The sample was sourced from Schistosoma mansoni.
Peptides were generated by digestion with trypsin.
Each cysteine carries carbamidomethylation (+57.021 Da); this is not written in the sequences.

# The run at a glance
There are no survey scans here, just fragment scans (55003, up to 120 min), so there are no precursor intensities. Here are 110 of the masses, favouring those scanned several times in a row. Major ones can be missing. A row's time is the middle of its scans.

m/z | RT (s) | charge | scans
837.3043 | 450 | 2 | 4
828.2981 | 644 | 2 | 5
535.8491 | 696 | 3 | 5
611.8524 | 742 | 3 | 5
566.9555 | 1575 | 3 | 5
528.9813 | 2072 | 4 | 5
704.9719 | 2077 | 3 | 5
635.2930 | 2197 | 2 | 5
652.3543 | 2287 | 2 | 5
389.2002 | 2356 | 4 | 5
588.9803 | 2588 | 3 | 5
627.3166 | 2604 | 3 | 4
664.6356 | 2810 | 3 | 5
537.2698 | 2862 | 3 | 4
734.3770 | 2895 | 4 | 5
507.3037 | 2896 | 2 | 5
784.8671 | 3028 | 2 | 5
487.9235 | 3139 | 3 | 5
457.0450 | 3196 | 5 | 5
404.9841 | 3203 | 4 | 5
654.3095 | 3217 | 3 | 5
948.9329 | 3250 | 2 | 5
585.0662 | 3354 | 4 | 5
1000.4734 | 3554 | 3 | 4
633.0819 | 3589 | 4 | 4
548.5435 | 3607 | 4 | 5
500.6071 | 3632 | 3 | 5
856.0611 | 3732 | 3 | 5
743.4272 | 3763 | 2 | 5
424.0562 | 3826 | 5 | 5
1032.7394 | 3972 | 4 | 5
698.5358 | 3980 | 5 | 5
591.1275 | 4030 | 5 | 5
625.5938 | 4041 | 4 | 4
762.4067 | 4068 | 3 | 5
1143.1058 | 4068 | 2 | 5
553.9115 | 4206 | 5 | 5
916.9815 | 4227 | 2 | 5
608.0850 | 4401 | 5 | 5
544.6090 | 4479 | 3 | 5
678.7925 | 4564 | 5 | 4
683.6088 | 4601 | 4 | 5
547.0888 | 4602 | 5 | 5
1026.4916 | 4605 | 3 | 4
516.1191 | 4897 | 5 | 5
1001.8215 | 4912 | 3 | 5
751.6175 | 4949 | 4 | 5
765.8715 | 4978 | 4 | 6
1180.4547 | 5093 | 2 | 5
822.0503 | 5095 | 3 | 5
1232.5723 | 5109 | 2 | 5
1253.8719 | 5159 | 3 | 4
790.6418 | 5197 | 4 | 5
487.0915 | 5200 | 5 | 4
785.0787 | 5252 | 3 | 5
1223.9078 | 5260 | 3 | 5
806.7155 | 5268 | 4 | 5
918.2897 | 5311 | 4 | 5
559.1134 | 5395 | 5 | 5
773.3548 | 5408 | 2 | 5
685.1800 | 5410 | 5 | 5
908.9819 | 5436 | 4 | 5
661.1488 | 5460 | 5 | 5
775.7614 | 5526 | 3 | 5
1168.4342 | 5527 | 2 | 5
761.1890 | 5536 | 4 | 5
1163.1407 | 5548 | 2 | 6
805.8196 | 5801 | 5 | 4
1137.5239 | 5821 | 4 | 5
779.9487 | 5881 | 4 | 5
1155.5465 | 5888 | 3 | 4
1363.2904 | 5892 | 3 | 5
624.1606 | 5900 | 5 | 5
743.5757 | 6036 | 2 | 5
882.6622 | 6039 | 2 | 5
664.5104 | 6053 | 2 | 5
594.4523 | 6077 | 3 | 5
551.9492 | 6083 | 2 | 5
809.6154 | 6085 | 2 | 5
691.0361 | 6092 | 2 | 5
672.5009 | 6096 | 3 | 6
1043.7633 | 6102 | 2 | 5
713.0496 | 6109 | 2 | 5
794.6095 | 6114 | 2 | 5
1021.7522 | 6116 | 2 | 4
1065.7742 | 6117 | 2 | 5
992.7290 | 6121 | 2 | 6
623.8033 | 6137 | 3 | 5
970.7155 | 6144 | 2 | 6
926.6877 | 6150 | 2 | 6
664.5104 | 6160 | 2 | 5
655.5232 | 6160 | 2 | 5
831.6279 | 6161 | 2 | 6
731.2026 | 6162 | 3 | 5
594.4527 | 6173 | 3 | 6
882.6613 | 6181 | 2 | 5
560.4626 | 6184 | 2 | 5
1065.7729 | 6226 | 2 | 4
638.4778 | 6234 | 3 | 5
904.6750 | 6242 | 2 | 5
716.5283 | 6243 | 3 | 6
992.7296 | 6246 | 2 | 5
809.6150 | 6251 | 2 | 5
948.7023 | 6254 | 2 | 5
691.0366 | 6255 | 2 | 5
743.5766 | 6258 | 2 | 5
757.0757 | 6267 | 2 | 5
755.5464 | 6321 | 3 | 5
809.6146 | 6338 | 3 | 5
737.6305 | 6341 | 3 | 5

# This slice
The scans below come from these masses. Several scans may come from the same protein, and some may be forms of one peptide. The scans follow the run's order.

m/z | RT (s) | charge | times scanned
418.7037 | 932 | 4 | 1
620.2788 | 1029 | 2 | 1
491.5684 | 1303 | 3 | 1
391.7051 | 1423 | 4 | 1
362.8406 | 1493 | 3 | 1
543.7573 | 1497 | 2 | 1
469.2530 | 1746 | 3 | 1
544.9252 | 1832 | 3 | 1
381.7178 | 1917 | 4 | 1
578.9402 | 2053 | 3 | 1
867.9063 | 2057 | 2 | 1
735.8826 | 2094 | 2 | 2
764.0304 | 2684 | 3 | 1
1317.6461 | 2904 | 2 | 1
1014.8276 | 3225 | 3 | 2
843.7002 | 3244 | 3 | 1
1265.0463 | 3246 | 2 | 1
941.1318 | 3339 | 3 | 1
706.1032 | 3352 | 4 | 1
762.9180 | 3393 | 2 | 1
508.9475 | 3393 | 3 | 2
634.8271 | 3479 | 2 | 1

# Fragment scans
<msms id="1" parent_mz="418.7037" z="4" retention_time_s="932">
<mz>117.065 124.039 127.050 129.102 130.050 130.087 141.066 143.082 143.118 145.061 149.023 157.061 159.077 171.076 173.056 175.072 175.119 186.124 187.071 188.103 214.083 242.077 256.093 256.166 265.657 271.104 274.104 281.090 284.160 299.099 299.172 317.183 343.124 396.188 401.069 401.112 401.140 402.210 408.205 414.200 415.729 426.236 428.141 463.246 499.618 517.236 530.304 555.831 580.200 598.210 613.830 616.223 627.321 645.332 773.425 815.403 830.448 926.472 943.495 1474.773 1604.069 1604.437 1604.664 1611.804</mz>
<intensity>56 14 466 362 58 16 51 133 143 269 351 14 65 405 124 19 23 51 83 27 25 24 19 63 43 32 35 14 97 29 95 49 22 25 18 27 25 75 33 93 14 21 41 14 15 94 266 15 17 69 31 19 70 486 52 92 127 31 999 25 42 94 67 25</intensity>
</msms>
First choice: GDSGEP[Oxidation]GIP[Oxidation]GKDGRP[Oxidation]GK 75%; else other 25%
Assigned peaks:
317.183 → y3
530.304 → y5
265.657 → y5 2+
645.332 → y6
773.425 → y7
830.448 → y8
415.729 → y8 2+
943.495 → y9
613.830 → y12 2+
173.056 → b2
616.223 → b7
129.102 → y1-H2O
130.087 → y1-NH3
186.124 → y2-H2O
299.172 → y3-H2O
627.321 → y6-H2O
926.472 → y9-NH3
463.246 → y9-H2O 2+
242.077 → b3-H2O
299.099 → b4-H2O
428.141 → b5-H2O
598.210 → b7-H2O
145.061 → a2
414.200 → precursor-H2O 4+
143.082 → internal P[Oxidation]G-CO
159.077 → internal GE-CO
171.076 → internal P[Oxidation]G
187.071 → internal GE
256.093 → internal SGE-H2O
274.104 → internal SGE
284.160 → internal P[Oxidation]GI

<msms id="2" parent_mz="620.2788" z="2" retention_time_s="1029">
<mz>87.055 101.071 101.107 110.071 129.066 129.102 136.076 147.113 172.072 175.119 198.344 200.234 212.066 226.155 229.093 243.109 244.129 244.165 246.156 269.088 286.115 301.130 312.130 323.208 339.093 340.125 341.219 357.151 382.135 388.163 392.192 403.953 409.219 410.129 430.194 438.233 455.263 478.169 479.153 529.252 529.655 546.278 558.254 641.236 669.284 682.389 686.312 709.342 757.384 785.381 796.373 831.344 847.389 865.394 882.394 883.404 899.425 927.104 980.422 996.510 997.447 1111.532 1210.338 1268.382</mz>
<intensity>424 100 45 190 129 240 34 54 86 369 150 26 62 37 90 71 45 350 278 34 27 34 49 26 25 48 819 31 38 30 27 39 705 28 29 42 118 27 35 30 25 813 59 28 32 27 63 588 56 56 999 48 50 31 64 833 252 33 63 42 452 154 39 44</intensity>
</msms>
First choice: AGNNSSYHYAR 99%
Assigned peaks:
175.119 → y1
246.156 → y2
409.219 → y3
546.278 → y4
709.342 → y5
796.373 → y6
883.404 → y7
997.447 → y8
129.066 → b2
243.109 → b3
357.151 → b4
831.344 → b8
392.192 → y3-NH3
529.252 → y4-NH3
865.394 → y7-H2O
980.422 → y8-NH3
340.125 → b4-NH3
101.071 → a2
172.072 → internal GN
229.093 → internal NN
286.115 → internal GNN
301.130 → internal YH
388.163 → internal SYH
87.055 → Imm-N
110.071 → Imm-H
136.076 → Imm-Y
Apparently also in the isolation window: KDDAQQVNPPK/2 at m/z 620.32, with y1 147.113, b2 244.129, y2 244.165, y3 341.219, b4 430.194, y4 455.263, b5 558.254, y6 682.389, b6 686.312, b7 785.381, b8 899.425, y9 996.510, y10 1111.532

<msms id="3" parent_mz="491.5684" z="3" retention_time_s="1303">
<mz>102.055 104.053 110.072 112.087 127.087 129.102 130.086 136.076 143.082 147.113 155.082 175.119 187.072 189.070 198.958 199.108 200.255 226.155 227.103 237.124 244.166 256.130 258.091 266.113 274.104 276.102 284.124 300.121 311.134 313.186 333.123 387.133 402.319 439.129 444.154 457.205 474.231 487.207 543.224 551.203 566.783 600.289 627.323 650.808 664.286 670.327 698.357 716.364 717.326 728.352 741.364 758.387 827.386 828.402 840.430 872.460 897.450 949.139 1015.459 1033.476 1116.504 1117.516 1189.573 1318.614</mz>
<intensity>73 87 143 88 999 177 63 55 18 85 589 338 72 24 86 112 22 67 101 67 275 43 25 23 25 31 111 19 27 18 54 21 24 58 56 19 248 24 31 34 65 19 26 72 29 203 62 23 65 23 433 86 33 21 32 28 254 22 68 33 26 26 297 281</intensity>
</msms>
First choice: GPEGSMGVAGRP[Oxidation]GER 90%
Assigned peaks:
175.119 → y1
474.231 → y4
758.387 → y7
566.783 → y11 2+
1189.573 → y12
1318.614 → y13
155.082 → b2
284.124 → b3
457.205 → y4-NH3
670.327 → y6-NH3
741.364 → y7-NH3
840.430 → y8-NH3
897.450 → y9-NH3
650.808 → y13-H2O 2+
266.113 → b3-H2O
127.087 → a2
256.130 → a3
187.072 → internal EG
189.070 → internal MG
199.108 → internal PE-CO
227.103 → internal PE
258.091 → internal GSM-H2O
274.104 → internal EGS
276.102 → internal GSM
300.121 → internal P[Oxidation]GE
333.123 → internal GSMG
102.055 → Imm-E
104.053 → Imm-M
112.087 → Imm-R-NH3

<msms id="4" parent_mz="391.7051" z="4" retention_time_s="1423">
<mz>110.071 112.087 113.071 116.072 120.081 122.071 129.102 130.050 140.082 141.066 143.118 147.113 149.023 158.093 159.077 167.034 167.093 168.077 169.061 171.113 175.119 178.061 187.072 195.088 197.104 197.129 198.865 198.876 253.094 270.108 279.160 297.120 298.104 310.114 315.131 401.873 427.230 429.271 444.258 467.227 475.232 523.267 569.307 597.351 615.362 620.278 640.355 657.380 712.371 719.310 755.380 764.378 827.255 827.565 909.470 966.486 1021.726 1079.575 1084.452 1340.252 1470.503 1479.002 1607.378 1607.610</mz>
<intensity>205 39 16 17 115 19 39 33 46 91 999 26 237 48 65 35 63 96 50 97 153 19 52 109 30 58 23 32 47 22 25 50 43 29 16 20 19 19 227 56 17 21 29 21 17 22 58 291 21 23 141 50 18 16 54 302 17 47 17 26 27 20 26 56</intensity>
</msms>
First choice: GIQGEIGHDGRP[Oxidation]GVR 70%; else other 30%
Assigned peaks:
175.119 → y1
444.258 → y4
657.380 → y6
909.470 → y8
966.486 → y9
1079.575 → y10
171.113 → b2
158.093 → y1-NH3
427.230 → y4-NH3
640.355 → y6-NH3
755.380 → y7-NH3
475.232 → y9-NH3 2+
467.227 → b5-H2O
143.118 → a2
159.077 → internal GE-CO
167.093 → internal GH-CO
169.061 → internal GE-H2O
187.072 → internal GE
195.088 → internal GH
253.094 → internal HD
297.120 → internal QGE-H2O
310.114 → internal GHD
315.131 → internal QGE
110.071 → Imm-H
112.087 → Imm-R-NH3

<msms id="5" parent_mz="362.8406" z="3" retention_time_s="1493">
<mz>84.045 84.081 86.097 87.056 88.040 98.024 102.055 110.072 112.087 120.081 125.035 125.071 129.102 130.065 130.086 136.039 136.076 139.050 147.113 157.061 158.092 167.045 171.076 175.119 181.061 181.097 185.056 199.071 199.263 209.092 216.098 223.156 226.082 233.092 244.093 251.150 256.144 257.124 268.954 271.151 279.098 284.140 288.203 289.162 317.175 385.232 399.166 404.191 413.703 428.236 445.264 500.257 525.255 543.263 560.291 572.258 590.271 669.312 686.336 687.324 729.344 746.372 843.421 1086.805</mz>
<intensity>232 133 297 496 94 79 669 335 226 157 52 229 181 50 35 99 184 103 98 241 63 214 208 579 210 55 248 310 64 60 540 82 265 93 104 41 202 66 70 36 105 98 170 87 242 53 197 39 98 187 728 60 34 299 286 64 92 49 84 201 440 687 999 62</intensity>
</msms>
First choice: NEPWDNRR 99%
Assigned peaks:
175.119 → y1
445.264 → y3
560.291 → y4
746.372 → y5
843.421 → y6
244.093 → b2
158.092 → y1-NH3
428.236 → y3-NH3
543.263 → y4-NH3
729.344 → y5-NH3
413.703 → y6-NH3 2+
226.082 → b2-H2O
87.056 → a1
216.098 → a2
256.144 → internal PW-CO
271.151 → internal NR
284.140 → internal PW
399.166 → internal PWD
572.258 → internal WDNR
669.312 → internal PWDNR
84.045 → Imm-E-H2O
88.040 → Imm-D
102.055 → Imm-E
112.087 → Imm-R-NH3

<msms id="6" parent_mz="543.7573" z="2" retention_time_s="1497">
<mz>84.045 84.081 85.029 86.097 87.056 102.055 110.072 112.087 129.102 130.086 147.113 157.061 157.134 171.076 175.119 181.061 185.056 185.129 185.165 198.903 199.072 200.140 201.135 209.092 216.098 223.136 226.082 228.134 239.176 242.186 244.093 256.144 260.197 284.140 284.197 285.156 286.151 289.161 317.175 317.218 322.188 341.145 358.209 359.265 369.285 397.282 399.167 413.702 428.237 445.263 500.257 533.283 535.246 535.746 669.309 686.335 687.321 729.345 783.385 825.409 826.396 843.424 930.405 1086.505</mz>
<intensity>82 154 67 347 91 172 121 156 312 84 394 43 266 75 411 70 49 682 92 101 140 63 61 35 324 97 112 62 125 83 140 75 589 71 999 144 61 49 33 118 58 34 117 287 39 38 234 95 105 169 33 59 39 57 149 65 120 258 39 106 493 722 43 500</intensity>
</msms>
The same neutral mass as scan 5, in a different charge state and at about the same time. Recurring here: scan 5's b2, y1, y3 and y6.
First choice: NEPWDNRR 90%
Assigned peaks:
175.119 → y1
445.263 → y3
843.424 → y6
244.093 → b2
341.145 → b3
428.237 → y3-NH3
729.345 → y5-NH3
825.409 → y6-H2O
826.396 → y6-NH3
413.702 → y6-NH3 2+
226.082 → b2-H2O
87.056 → a1
216.098 → a2
535.246 → precursor-NH3 2+
1086.505 → precursor
399.167 → internal PWD
669.309 → internal PWDNR
84.045 → Imm-E-H2O
102.055 → Imm-E
112.087 → Imm-R-NH3

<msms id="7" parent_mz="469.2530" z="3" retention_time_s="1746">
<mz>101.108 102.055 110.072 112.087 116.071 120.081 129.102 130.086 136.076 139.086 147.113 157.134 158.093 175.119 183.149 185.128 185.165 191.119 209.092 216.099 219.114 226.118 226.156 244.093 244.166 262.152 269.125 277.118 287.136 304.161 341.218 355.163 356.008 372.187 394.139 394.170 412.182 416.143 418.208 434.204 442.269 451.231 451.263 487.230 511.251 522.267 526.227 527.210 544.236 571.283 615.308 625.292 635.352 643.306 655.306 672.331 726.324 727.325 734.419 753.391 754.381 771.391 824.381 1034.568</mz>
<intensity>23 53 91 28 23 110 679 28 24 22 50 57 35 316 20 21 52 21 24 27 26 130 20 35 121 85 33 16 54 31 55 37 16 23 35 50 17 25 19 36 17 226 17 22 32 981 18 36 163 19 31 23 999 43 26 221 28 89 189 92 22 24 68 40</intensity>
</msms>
First choice: KNEGDKVIAFER 99%
Assigned peaks:
175.119 → y1
304.161 → y2
451.231 → y3
226.118 → y3 2+
522.267 → y4
635.352 → y5
734.419 → y6
1034.568 → y9
372.187 → b3
544.236 → b5
672.331 → b6
158.093 → y1-NH3
287.136 → y2-NH3
434.204 → y3-NH3
355.163 → b3-NH3
412.182 → b4-NH3
526.227 → b5-H2O
527.210 → b5-NH3
655.306 → b6-NH3
753.391 → b7-H2O
101.108 → a1
157.134 → internal IA-CO
185.128 → internal IA
191.119 → internal AF-CO
216.099 → internal NE-CO
219.114 → internal AF
244.093 → internal NE
277.118 → internal FE
416.143 → internal NEGD
102.055 → Imm-E
112.087 → Imm-R-NH3
120.081 → Imm-F

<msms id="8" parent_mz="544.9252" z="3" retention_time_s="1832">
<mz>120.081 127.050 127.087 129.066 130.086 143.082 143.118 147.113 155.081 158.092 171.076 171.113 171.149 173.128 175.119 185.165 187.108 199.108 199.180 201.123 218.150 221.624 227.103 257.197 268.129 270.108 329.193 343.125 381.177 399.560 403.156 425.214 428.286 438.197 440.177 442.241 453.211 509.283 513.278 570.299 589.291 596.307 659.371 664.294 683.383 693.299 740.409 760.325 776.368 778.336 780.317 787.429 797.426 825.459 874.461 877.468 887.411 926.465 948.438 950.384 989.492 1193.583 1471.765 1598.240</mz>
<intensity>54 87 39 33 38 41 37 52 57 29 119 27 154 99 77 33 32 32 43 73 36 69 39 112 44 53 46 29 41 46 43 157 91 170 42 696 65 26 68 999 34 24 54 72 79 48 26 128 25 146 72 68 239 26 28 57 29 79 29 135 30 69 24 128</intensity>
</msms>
First choice: GDP[Oxidation]GPP[Oxidation]GPEGGIGAP[Oxidation]GPR 60%; else other 40%
Assigned peaks:
175.119 → y1
329.193 → y3
442.241 → y4
221.624 → y4 2+
513.278 → y5
570.299 → y6
683.383 → y7
740.409 → y8
797.426 → y9
926.465 → y10
1193.583 → y13
343.125 → b4
440.177 → b5
950.384 → b11
158.092 → y1-NH3
425.214 → y4-NH3
127.087 → internal GP-CO
129.066 → internal GA
143.082 → internal P[Oxidation]G-CO
143.118 → internal GI-CO
155.081 → internal GP
171.076 → internal P[Oxidation]G
171.113 → internal GI
199.108 → internal PE-CO
227.103 → internal PE
268.129 → internal P[Oxidation]GP
381.177 → internal P[Oxidation]GPP[Oxidation]
438.197 → internal P[Oxidation]GPP[Oxidation]G

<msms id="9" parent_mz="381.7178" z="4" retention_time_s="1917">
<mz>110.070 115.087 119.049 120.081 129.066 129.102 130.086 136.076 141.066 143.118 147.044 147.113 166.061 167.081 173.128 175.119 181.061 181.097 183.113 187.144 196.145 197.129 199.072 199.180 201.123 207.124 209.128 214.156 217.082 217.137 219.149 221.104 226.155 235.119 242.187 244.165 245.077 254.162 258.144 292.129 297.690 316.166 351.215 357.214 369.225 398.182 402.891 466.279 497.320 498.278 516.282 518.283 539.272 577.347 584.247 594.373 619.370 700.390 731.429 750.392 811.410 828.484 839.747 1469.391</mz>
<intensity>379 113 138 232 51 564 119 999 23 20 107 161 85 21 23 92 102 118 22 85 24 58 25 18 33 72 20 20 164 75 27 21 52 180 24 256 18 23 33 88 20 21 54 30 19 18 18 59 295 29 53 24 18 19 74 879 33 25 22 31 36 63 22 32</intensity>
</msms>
First choice: YQLKYPHPPRPK 99%
Assigned peaks:
147.113 → y1
244.165 → y2
497.320 → y4
594.373 → y5
297.690 → y5 2+
731.429 → y6
828.484 → y7
292.129 → b2
129.102 → y1-H2O
130.086 → y1-NH3
226.155 → y2-H2O
577.347 → y5-NH3
516.282 → b4-NH3
207.124 → internal PH-CO
235.119 → internal PH
242.187 → internal LK
254.162 → internal PR
351.215 → internal PPR
398.182 → internal YPH
110.070 → Imm-H
136.076 → Imm-Y

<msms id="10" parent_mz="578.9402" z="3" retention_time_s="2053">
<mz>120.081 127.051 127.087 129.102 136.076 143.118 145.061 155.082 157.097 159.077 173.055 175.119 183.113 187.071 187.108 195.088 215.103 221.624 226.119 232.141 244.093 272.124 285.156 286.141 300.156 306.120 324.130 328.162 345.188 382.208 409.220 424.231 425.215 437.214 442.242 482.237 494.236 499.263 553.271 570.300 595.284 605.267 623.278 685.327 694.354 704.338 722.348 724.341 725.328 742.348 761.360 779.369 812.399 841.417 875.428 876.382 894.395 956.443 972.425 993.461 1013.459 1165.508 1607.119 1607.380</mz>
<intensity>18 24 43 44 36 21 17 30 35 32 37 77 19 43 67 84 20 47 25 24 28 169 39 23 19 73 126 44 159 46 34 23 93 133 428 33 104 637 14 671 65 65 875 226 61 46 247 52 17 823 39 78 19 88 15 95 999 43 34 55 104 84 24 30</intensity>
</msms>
First choice: HGELGEVGDVGDAGPP[Oxidation]GR 90%
Assigned peaks:
175.119 → y1
232.141 → y2
345.188 → y3
442.242 → y4
221.624 → y4 2+
499.263 → y5
570.300 → y6
685.327 → y7
742.348 → y8
841.417 → y9
956.443 → y10
1013.459 → y11
195.088 → b2
324.130 → b3
437.214 → b4
494.236 → b5
623.278 → b6
722.348 → b7
779.369 → b8
894.395 → b9
993.461 → b10
1165.508 → b12
328.162 → y3-NH3
424.231 → y4-H2O
425.215 → y4-NH3
482.237 → y5-NH3
553.271 → y6-NH3
724.341 → y8-H2O
725.328 → y8-NH3
306.120 → b3-H2O
605.267 → b6-H2O
704.338 → b7-H2O
761.360 → b8-H2O
876.382 → b9-H2O
409.220 → a4
595.284 → a6
694.354 → a7
127.087 → internal GP-CO
129.102 → internal VG-CO
145.061 → internal GD-CO
155.082 → internal GP
157.097 → internal VG
159.077 → internal GE-CO
173.055 → internal GD
187.071 → internal GE
187.108 → internal DV-CO
215.103 → internal DV
226.119 → internal AGP
244.093 → internal GDA
272.124 → internal VGD
286.141 → internal GEV
300.156 → internal GEL

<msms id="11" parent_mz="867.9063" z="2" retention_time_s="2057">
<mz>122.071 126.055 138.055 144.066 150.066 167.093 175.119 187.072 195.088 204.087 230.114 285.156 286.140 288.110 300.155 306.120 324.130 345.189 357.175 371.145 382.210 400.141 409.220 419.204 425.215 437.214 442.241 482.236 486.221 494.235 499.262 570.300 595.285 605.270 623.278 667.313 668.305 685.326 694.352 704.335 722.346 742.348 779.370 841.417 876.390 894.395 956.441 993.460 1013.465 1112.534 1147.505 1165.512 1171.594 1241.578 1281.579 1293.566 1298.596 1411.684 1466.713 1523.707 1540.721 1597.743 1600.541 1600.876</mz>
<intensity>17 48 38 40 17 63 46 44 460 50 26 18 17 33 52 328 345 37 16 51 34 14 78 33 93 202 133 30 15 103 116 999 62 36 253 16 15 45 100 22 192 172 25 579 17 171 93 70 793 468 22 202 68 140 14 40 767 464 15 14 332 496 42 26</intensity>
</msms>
Same neutral mass as scan 10, in a different charge state and at about the same time. Shared peaks include scan 10's y4, y5, y6, y7, y8, y9, y10 and y11.
First choice: HGELGEVGDVGDAGPP[Oxidation]GR 75%; else other 25%
Assigned peaks:
175.119 → y1
345.189 → y3
442.241 → y4
499.262 → y5
570.300 → y6
685.326 → y7
742.348 → y8
841.417 → y9
956.441 → y10
1013.465 → y11
1112.534 → y12
1241.578 → y13
1298.596 → y14
1411.684 → y15
1540.721 → y16
1597.743 → y17
195.088 → b2
324.130 → b3
437.214 → b4
494.235 → b5
623.278 → b6
722.346 → b7
779.370 → b8
894.395 → b9
993.460 → b10
1165.512 → b12
1293.566 → b14
425.215 → y4-NH3
482.236 → y5-NH3
667.313 → y7-H2O
668.305 → y7-NH3
1281.579 → y14-NH3
1523.707 → y16-NH3
306.120 → b3-H2O
419.204 → b4-H2O
605.270 → b6-H2O
704.335 → b7-H2O
876.390 → b9-H2O
1147.505 → b12-H2O
167.093 → a2
409.220 → a4
595.285 → a6
694.352 → a7
187.072 → internal GE
286.140 → internal GEV
300.155 → internal GEL
357.175 → internal GELG

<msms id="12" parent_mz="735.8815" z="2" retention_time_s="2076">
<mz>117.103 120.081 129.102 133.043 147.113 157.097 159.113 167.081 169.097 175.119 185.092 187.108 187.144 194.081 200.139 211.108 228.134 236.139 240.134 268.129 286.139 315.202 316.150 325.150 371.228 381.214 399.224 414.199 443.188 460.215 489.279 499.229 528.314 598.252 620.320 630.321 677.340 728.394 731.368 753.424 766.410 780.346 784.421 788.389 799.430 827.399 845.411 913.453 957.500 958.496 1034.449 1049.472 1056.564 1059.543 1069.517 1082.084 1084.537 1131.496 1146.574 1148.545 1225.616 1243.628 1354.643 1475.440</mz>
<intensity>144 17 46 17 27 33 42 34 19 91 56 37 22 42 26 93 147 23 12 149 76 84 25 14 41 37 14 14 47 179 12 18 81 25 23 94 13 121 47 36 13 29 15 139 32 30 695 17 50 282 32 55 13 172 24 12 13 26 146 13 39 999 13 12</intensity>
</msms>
First choice: VQPSTIGGTGLP[Oxidation]GDR 70%; else other 30%
Assigned peaks:
175.119 → y1
460.215 → y4
630.321 → y6
731.368 → y7
788.389 → y8
845.411 → y9
958.496 → y10
1059.543 → y11
1146.574 → y12
1243.628 → y13
228.134 → b2
443.188 → y4-NH3
827.399 → y9-H2O
1225.616 → y13-H2O
677.340 → y14-H2O 2+
211.108 → b2-NH3
200.139 → a2
157.097 → internal PS-CO
167.081 → internal PS-H2O
185.092 → internal PS
268.129 → internal PST-H2O
286.139 → internal PST
399.224 → internal PSTI
414.199 → internal QPST

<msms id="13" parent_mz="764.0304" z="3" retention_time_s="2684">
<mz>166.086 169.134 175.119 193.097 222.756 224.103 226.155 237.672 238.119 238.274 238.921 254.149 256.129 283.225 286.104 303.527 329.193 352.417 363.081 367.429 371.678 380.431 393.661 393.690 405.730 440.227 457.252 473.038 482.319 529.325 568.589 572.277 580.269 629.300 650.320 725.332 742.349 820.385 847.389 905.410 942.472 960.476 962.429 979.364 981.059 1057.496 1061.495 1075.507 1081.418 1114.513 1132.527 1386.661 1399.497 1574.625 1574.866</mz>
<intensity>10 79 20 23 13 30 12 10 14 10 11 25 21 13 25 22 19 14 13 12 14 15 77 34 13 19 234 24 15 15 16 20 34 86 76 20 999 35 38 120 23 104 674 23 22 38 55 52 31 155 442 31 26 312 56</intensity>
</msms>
First choice: GPTGPP[Oxidation]GPP[Oxidation]GLDGPVGYP[Oxidation]GDQGPR 65%; else other 35%
Assigned peaks:
175.119 → y1
329.193 → y3
457.252 → y4
572.277 → y5
629.300 → y6
742.349 → y7
371.678 → y7 2+
905.410 → y8
962.429 → y9
1061.495 → y10
256.129 → b3
580.269 → b7
847.389 → b10
960.476 → b11
1075.507 → b12
1132.527 → b13
440.227 → y4-NH3
238.119 → b3-H2O
942.472 → b11-H2O
1057.496 → b12-H2O
1114.513 → b13-H2O
254.149 → internal GPV
286.104 → internal P[Oxidation]GD

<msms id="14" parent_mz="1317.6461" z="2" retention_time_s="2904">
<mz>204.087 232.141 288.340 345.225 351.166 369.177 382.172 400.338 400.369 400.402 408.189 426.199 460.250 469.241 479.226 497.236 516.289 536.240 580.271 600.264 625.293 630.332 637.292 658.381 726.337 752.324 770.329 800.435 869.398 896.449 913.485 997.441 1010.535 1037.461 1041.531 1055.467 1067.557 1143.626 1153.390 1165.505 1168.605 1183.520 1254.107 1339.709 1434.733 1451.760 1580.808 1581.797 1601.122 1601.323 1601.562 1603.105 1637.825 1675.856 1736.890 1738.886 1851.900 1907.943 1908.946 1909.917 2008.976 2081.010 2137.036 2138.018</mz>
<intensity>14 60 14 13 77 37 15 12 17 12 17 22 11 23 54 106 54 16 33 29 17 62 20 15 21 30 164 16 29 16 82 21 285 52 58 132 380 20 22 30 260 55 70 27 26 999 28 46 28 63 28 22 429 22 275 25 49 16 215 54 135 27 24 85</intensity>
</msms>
First choice: GAP[Oxidation]GPTGATGDVGEP[Oxidation]GLTGPP[Oxidation]GLNGNIGR 65%; else other 35%
Assigned peaks:
232.141 → y2
345.225 → y3
516.289 → y5
630.332 → y6
800.435 → y8
913.485 → y9
1010.535 → y10
1067.557 → y11
1168.605 → y12
1451.760 → y15
1580.808 → y16
1637.825 → y17
1736.890 → y18
1851.900 → y19
1908.946 → y20
2081.010 → y22
497.236 → b6
625.293 → b8
726.337 → b9
1183.520 → b14
896.449 → y9-NH3
1434.733 → y15-NH3
479.226 → b6-H2O
536.240 → b7-H2O
1165.505 → b14-H2O
469.241 → a6
369.177 → internal P[Oxidation]GPT
426.199 → internal P[Oxidation]GPTG

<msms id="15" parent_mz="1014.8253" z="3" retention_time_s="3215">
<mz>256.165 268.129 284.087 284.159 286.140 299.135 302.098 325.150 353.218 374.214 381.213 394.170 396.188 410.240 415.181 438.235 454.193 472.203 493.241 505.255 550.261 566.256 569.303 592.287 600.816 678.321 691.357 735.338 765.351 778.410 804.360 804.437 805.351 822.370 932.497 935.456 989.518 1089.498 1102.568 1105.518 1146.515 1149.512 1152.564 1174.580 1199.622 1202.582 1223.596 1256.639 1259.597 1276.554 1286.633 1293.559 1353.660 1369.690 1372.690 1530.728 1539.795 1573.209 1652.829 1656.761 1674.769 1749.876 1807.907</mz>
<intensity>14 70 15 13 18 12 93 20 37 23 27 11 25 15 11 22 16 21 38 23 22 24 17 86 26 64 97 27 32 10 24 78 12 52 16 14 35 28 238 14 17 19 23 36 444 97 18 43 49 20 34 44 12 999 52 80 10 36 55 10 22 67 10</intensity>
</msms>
First choice: DGELGPP[Oxidation]GPQGQSGPP[Oxidation]GLP[Oxidation]GPP[Oxidation]GQIVSMQAR 65%; else other 35%
Assigned peaks:
374.214 → y3
505.255 → y4
592.287 → y5
691.357 → y6
804.437 → y7
932.497 → y8
989.518 → y9
1102.568 → y10
1199.622 → y11
1256.639 → y12
1369.690 → y13
1539.795 → y15
1652.829 → y16
1749.876 → y17
1152.564 → y23 2+
302.098 → b3
415.181 → b4
472.203 → b5
1149.512 → b12
1293.559 → b14
284.087 → b3-H2O
454.193 → b5-H2O
1276.554 → b14-NH3
1656.761 → b18-NH3
268.129 → internal GPP[Oxidation]
284.159 → internal P[Oxidation]GL
299.135 → internal P[Oxidation]GQ
325.150 → internal GPP[Oxidation]G
381.213 → internal LGPP[Oxidation]
396.188 → internal P[Oxidation]GPQ
493.241 → internal PP[Oxidation]GPQ
550.261 → internal PP[Oxidation]GPQG
566.256 → internal P[Oxidation]GPP[Oxidation]GQ

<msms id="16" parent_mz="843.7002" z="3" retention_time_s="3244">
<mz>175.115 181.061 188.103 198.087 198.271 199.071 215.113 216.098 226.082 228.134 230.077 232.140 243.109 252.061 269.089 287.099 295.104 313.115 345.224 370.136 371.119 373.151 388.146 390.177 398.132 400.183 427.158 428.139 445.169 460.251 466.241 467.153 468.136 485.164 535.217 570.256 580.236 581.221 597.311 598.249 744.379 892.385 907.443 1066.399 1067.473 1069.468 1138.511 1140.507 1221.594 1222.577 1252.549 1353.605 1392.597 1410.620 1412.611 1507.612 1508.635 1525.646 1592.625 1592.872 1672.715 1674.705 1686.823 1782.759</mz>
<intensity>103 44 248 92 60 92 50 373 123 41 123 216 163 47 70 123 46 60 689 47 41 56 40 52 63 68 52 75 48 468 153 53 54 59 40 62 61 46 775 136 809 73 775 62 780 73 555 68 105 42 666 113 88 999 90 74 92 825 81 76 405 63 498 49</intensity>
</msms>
First choice: NTNDGLNQFDGTNACYFHDLGR 99%
Assigned peaks:
232.140 → y2
345.224 → y3
460.251 → y4
597.311 → y5
744.379 → y6
907.443 → y7
1067.473 → y8
1138.511 → y9
1252.549 → y10
1353.605 → y11
1410.620 → y12
1525.646 → y13
1672.715 → y14
216.098 → b2
445.169 → b4
215.113 → y2-NH3
1508.635 → y13-NH3
1782.759 → y15-H2O
892.385 → y15-NH3 2+
198.087 → b2-H2O
199.071 → b2-NH3
313.115 → b3-NH3
427.158 → b4-H2O
428.139 → b4-NH3
485.164 → b5-NH3
598.249 → b6-NH3
188.103 → a2
228.134 → internal LN
230.077 → internal ND
243.109 → internal NQ
287.099 → internal NDG
388.146 → internal TNDG
390.177 → internal NQF
400.183 → internal NDGL

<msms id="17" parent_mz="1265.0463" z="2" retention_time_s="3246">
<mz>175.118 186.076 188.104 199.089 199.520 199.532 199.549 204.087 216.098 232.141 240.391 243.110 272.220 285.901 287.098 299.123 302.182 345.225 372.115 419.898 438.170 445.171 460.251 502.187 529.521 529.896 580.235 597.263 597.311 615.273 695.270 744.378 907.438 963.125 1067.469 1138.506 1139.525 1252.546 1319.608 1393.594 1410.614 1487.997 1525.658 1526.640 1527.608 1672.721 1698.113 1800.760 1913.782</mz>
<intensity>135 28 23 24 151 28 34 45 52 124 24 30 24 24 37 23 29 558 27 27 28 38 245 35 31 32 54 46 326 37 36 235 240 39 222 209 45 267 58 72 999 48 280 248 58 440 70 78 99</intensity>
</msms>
Same neutral mass as scan 16, in a different charge state and at about the same time. Shared peaks include that scan's y6, y7, y8, y9, y10, y12, y13 and y14.
First choice: NTNDGLNQFDGTNACYFHDLGR 99%
Assigned peaks:
175.118 → y1
232.141 → y2
345.225 → y3
460.251 → y4
597.311 → y5
744.378 → y6
907.438 → y7
1067.469 → y8
1138.506 → y9
1252.546 → y10
1410.614 → y12
1525.658 → y13
1672.721 → y14
1800.760 → y15
216.098 → b2
445.171 → b4
502.187 → b5
615.273 → b6
1393.594 → y12-NH3
597.263 → b6-H2O
188.104 → a2
243.110 → internal NQ
287.098 → internal NDG

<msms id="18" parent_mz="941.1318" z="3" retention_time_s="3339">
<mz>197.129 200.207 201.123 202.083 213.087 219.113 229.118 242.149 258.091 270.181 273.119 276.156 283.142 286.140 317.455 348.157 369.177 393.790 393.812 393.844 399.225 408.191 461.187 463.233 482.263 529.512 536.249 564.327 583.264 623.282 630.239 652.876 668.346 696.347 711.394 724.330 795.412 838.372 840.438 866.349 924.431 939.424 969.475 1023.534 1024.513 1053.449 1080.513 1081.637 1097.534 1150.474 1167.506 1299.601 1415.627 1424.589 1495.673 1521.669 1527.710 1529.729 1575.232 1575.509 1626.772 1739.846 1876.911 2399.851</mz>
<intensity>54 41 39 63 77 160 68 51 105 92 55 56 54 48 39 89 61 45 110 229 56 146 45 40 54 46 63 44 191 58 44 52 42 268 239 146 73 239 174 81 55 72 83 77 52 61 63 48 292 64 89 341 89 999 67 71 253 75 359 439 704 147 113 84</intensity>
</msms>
First choice: IGVETPGQYHIVLDSDQEEFGGFKR 99%
Assigned peaks:
564.327 → y5
711.394 → y6
840.438 → y7
969.475 → y8
1097.534 → y9
1299.601 → y11
1527.710 → y13
1626.772 → y14
1739.846 → y15
1876.911 → y16
270.181 → b3
399.225 → b4
1080.513 → y9-NH3
482.263 → b5-H2O
283.142 → internal PGQ
286.140 → internal GVE
583.264 → internal PGQYH
696.347 → internal PGQYHI
Apparently also in the isolation window: AFEMCNLSETLTPCNNTNTSQCTK/3 at m/z 941.07, with b2 219.113, b3 348.157, y3 408.191, y4 536.249, y5 623.282, y6 724.330, y7 838.372, b7 866.349, y8 939.424, y10 1167.506, y12 1424.589

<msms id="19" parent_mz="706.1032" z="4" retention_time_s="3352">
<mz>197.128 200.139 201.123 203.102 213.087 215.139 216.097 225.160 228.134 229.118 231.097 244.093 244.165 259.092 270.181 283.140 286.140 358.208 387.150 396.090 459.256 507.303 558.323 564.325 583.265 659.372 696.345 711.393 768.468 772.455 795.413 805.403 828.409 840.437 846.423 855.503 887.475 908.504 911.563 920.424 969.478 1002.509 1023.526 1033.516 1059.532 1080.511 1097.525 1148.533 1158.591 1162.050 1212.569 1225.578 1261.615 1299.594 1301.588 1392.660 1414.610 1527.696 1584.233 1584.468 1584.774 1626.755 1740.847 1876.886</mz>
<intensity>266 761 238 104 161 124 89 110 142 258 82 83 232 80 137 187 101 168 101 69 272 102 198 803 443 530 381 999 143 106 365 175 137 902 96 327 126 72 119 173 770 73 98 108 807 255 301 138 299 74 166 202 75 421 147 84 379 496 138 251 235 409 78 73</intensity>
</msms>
Same neutral mass as scan 18, in a different charge state and at about the same time. The peaks in common include scan 18's y6, y7, y8, y9, y11, y13, y14 and y16.
First choice: IGVETPGQYHIVLDSDQEEFGGFKR 99%
Assigned peaks:
507.303 → y4
564.325 → y5
711.393 → y6
840.437 → y7
969.478 → y8
1097.525 → y9
1212.569 → y10
1299.594 → y11
1414.610 → y12
1527.696 → y13
1626.755 → y14
1876.886 → y16
270.181 → b3
805.403 → b15 2+
1080.511 → y9-NH3
283.140 → internal PGQ
286.140 → internal GVE
387.150 → internal QEE
583.265 → internal PGQYH
696.345 → internal PGQYHI

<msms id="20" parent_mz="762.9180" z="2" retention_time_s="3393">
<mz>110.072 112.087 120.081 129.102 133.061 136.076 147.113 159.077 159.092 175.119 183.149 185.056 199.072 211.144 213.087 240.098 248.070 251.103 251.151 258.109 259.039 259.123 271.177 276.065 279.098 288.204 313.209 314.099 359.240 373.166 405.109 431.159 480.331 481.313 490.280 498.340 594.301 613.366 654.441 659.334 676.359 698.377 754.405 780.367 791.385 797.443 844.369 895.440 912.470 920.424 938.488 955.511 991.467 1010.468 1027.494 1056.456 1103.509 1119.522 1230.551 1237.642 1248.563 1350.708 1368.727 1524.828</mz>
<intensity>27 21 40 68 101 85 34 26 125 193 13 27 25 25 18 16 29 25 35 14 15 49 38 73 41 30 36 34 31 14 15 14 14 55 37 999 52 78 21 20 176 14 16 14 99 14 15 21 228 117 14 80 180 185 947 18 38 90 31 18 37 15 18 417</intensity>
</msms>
First choice: RQWNLVDDPLLR 99%
Assigned peaks:
175.119 → y1
288.204 → y2
498.340 → y4
613.366 → y5
1368.727 → y11
698.377 → b5
797.443 → b6
912.470 → b7
1027.494 → b8
1237.642 → b10
1350.708 → b11
271.177 → y2-NH3
480.331 → y4-H2O
481.313 → y4-NH3
676.359 → y11-NH3 2+
895.440 → b7-NH3
1010.468 → b8-NH3
754.405 → precursor-NH3 2+
1524.828 → precursor
183.149 → internal PL-CO
211.144 → internal PL
213.087 → internal DP
112.087 → Imm-R-NH3
159.092 → Imm-W
Apparently also in the isolation window: DCEQAEDWMAIR/2 at m/z 762.32, with b2 276.065, y3 359.240, b3 405.109, y4 490.280, y6 791.385, y7 920.424, y8 991.467, y9 1119.522, y10 1248.563

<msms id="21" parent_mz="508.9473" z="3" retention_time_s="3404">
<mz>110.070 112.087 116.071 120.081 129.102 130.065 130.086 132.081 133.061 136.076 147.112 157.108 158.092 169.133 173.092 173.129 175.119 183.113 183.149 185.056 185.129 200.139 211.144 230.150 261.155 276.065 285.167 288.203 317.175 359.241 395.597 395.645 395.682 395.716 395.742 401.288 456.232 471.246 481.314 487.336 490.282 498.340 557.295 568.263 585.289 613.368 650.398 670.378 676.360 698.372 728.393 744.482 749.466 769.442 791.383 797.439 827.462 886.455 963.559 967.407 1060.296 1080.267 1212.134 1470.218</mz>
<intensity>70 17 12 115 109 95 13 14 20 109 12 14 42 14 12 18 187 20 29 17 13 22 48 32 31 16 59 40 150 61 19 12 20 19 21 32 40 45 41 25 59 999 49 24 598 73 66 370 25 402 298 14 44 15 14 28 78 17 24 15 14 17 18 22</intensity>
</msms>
The same neutral mass as scan 20, at another charge and at about the same time. The peaks in common include scan 20's b5, b6, y1, y2, y4 and y5.
First choice: RQWNLVDDPLLR 99%
Assigned peaks:
175.119 → y1
288.203 → y2
401.288 → y3
498.340 → y4
613.368 → y5
728.393 → y6
827.462 → y7
285.167 → b2
471.246 → b3
585.289 → b4
698.372 → b5
797.439 → b6
157.108 → y1-H2O
158.092 → y1-NH3
481.314 → y4-NH3
676.360 → y11-NH3 2+
568.263 → b4-NH3
557.295 → a4
670.378 → a5
769.442 → a6
183.149 → internal PL-CO
211.144 → internal PL
112.087 → Imm-R-NH3

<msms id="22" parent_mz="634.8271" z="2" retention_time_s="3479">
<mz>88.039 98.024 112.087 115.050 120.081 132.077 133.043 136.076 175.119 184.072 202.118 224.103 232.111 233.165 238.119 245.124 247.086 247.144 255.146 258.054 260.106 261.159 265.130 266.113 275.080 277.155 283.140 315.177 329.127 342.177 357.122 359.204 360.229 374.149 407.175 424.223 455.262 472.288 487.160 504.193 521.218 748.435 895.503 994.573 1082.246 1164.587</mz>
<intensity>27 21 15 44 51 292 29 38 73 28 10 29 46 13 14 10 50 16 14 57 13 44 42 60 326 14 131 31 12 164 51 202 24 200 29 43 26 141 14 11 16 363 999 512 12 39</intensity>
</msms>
First choice: NCVFLYLPSR 99%
Assigned peaks:
175.119 → y1
359.204 → y3
472.288 → y4
748.435 → y6
895.503 → y7
994.573 → y8
275.080 → b2
374.149 → b3
521.218 → b4
245.124 → y2-NH3
342.177 → y3-NH3
455.262 → y4-NH3
258.054 → b2-NH3
357.122 → b3-NH3
504.193 → b4-NH3
247.086 → a2
232.111 → internal CV-CO
233.165 → internal FL-CO
247.144 → internal VF
260.106 → internal CV
261.159 → internal FL
277.155 → internal LY
360.229 → internal VFL
407.175 → internal CVF
424.223 → internal FLY
112.087 → Imm-R-NH3
120.081 → Imm-F
133.043 → Imm-C(cam)
136.076 → Imm-Y

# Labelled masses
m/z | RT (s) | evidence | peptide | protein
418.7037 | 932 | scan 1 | GDSGEP[Oxidation]GIP[Oxidation]GKDGRP[Oxidation]GK (uncertain) | Putative collagen alpha-1(I) chain (A0A3Q0KME1), if the peptide is right
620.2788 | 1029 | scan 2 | AGNNSSYHYAR | 1,4-alpha-glucan branching enzyme (A0A3Q0KJC9)
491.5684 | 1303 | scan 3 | GPEGSMGVAGRP[Oxidation]GER | Putative collagen alpha-1(I) chain (A0A3Q0KME1)
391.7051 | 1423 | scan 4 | GIQGEIGHDGRP[Oxidation]GVR (uncertain) | Putative collagen alpha-1(I) chain (A0A3Q0KME1), if the peptide is right
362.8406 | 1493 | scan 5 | NEPWDNRR | 1,4-alpha-glucan branching enzyme (A0A3Q0KJC9)
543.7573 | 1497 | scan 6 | NEPWDNRR | 1,4-alpha-glucan branching enzyme (A0A3Q0KJC9)
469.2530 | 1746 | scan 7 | KNEGDKVIAFER | 1,4-alpha-glucan branching enzyme (A0A3Q0KJC9)
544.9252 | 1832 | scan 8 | GDP[Oxidation]GPP[Oxidation]GPEGGIGAP[Oxidation]GPR (uncertain) | Putative collagen alpha-1(I) chain (A0A3Q0KME1), if the peptide is right
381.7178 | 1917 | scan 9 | YQLKYPHPPRPK | 1,4-alpha-glucan branching enzyme (A0A3Q0KJC9)
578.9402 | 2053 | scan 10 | HGELGEVGDVGDAGPP[Oxidation]GR | Putative collagen alpha-1(I) chain (A0A3Q0KME1)
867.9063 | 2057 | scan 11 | HGELGEVGDVGDAGPP[Oxidation]GR (uncertain) | Putative collagen alpha-1(I) chain (A0A3Q0KME1), if the peptide is right
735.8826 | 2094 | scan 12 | VQPSTIGGTGLP[Oxidation]GDR (uncertain) | Putative collagen alpha-1(I) chain (A0A3Q0KME1), if the peptide is right
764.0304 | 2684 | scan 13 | GPTGPP[Oxidation]GPP[Oxidation]GLDGPVGYP[Oxidation]GDQGPR (uncertain) | Putative collagen alpha-1(I) chain (A0A3Q0KME1), if the peptide is right
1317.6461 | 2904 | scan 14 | GAP[Oxidation]GPTGATGDVGEP[Oxidation]GLTGPP[Oxidation]GLNGNIGR (uncertain) | Putative collagen alpha-1(I) chain (A0A3Q0KME1), if the peptide is right
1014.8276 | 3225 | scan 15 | DGELGPP[Oxidation]GPQGQSGPP[Oxidation]GLP[Oxidation]GPP[Oxidation]GQIVSMQAR (uncertain) | Putative collagen alpha-1(I) chain (A0A3Q0KME1), if the peptide is right
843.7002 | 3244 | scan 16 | NTNDGLNQFDGTNACYFHDLGR | 1,4-alpha-glucan branching enzyme (A0A3Q0KJC9)
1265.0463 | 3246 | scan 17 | NTNDGLNQFDGTNACYFHDLGR | 1,4-alpha-glucan branching enzyme (A0A3Q0KJC9)
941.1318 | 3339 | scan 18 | IGVETPGQYHIVLDSDQEEFGGFKR | 1,4-alpha-glucan branching enzyme (A0A3Q0KJC9)
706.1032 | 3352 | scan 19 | IGVETPGQYHIVLDSDQEEFGGFKR | 1,4-alpha-glucan branching enzyme (A0A3Q0KJC9)
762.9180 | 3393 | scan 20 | RQWNLVDDPLLR | 1,4-alpha-glucan branching enzyme (A0A3Q0KJC9)
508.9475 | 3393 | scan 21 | RQWNLVDDPLLR | 1,4-alpha-glucan branching enzyme (A0A3Q0KJC9)
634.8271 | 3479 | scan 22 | NCVFLYLPSR | 1,4-alpha-glucan branching enzyme (A0A3Q0KJC9)

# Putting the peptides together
- Scans 2, 5, 6, 7, 9, 16, 17, 18, 19, 20, 21 and 22: 8 peptides of 1,4-alpha-glucan branching enzyme (A0A3Q0KJC9). These scans cover residues 170-181, 281-302, 540-562, 593-604, 624-648 and 659-676 of its 684 residues.
- Scans 3 and 10: 2 peptides of Putative collagen alpha-1(I) chain (A0A3Q0KME1). These scans cover residues 254-268 and 848-865 of its 1298 residues. Scans 1, 4, 8, 11, 12, 13, 14 and 15 may belong here too.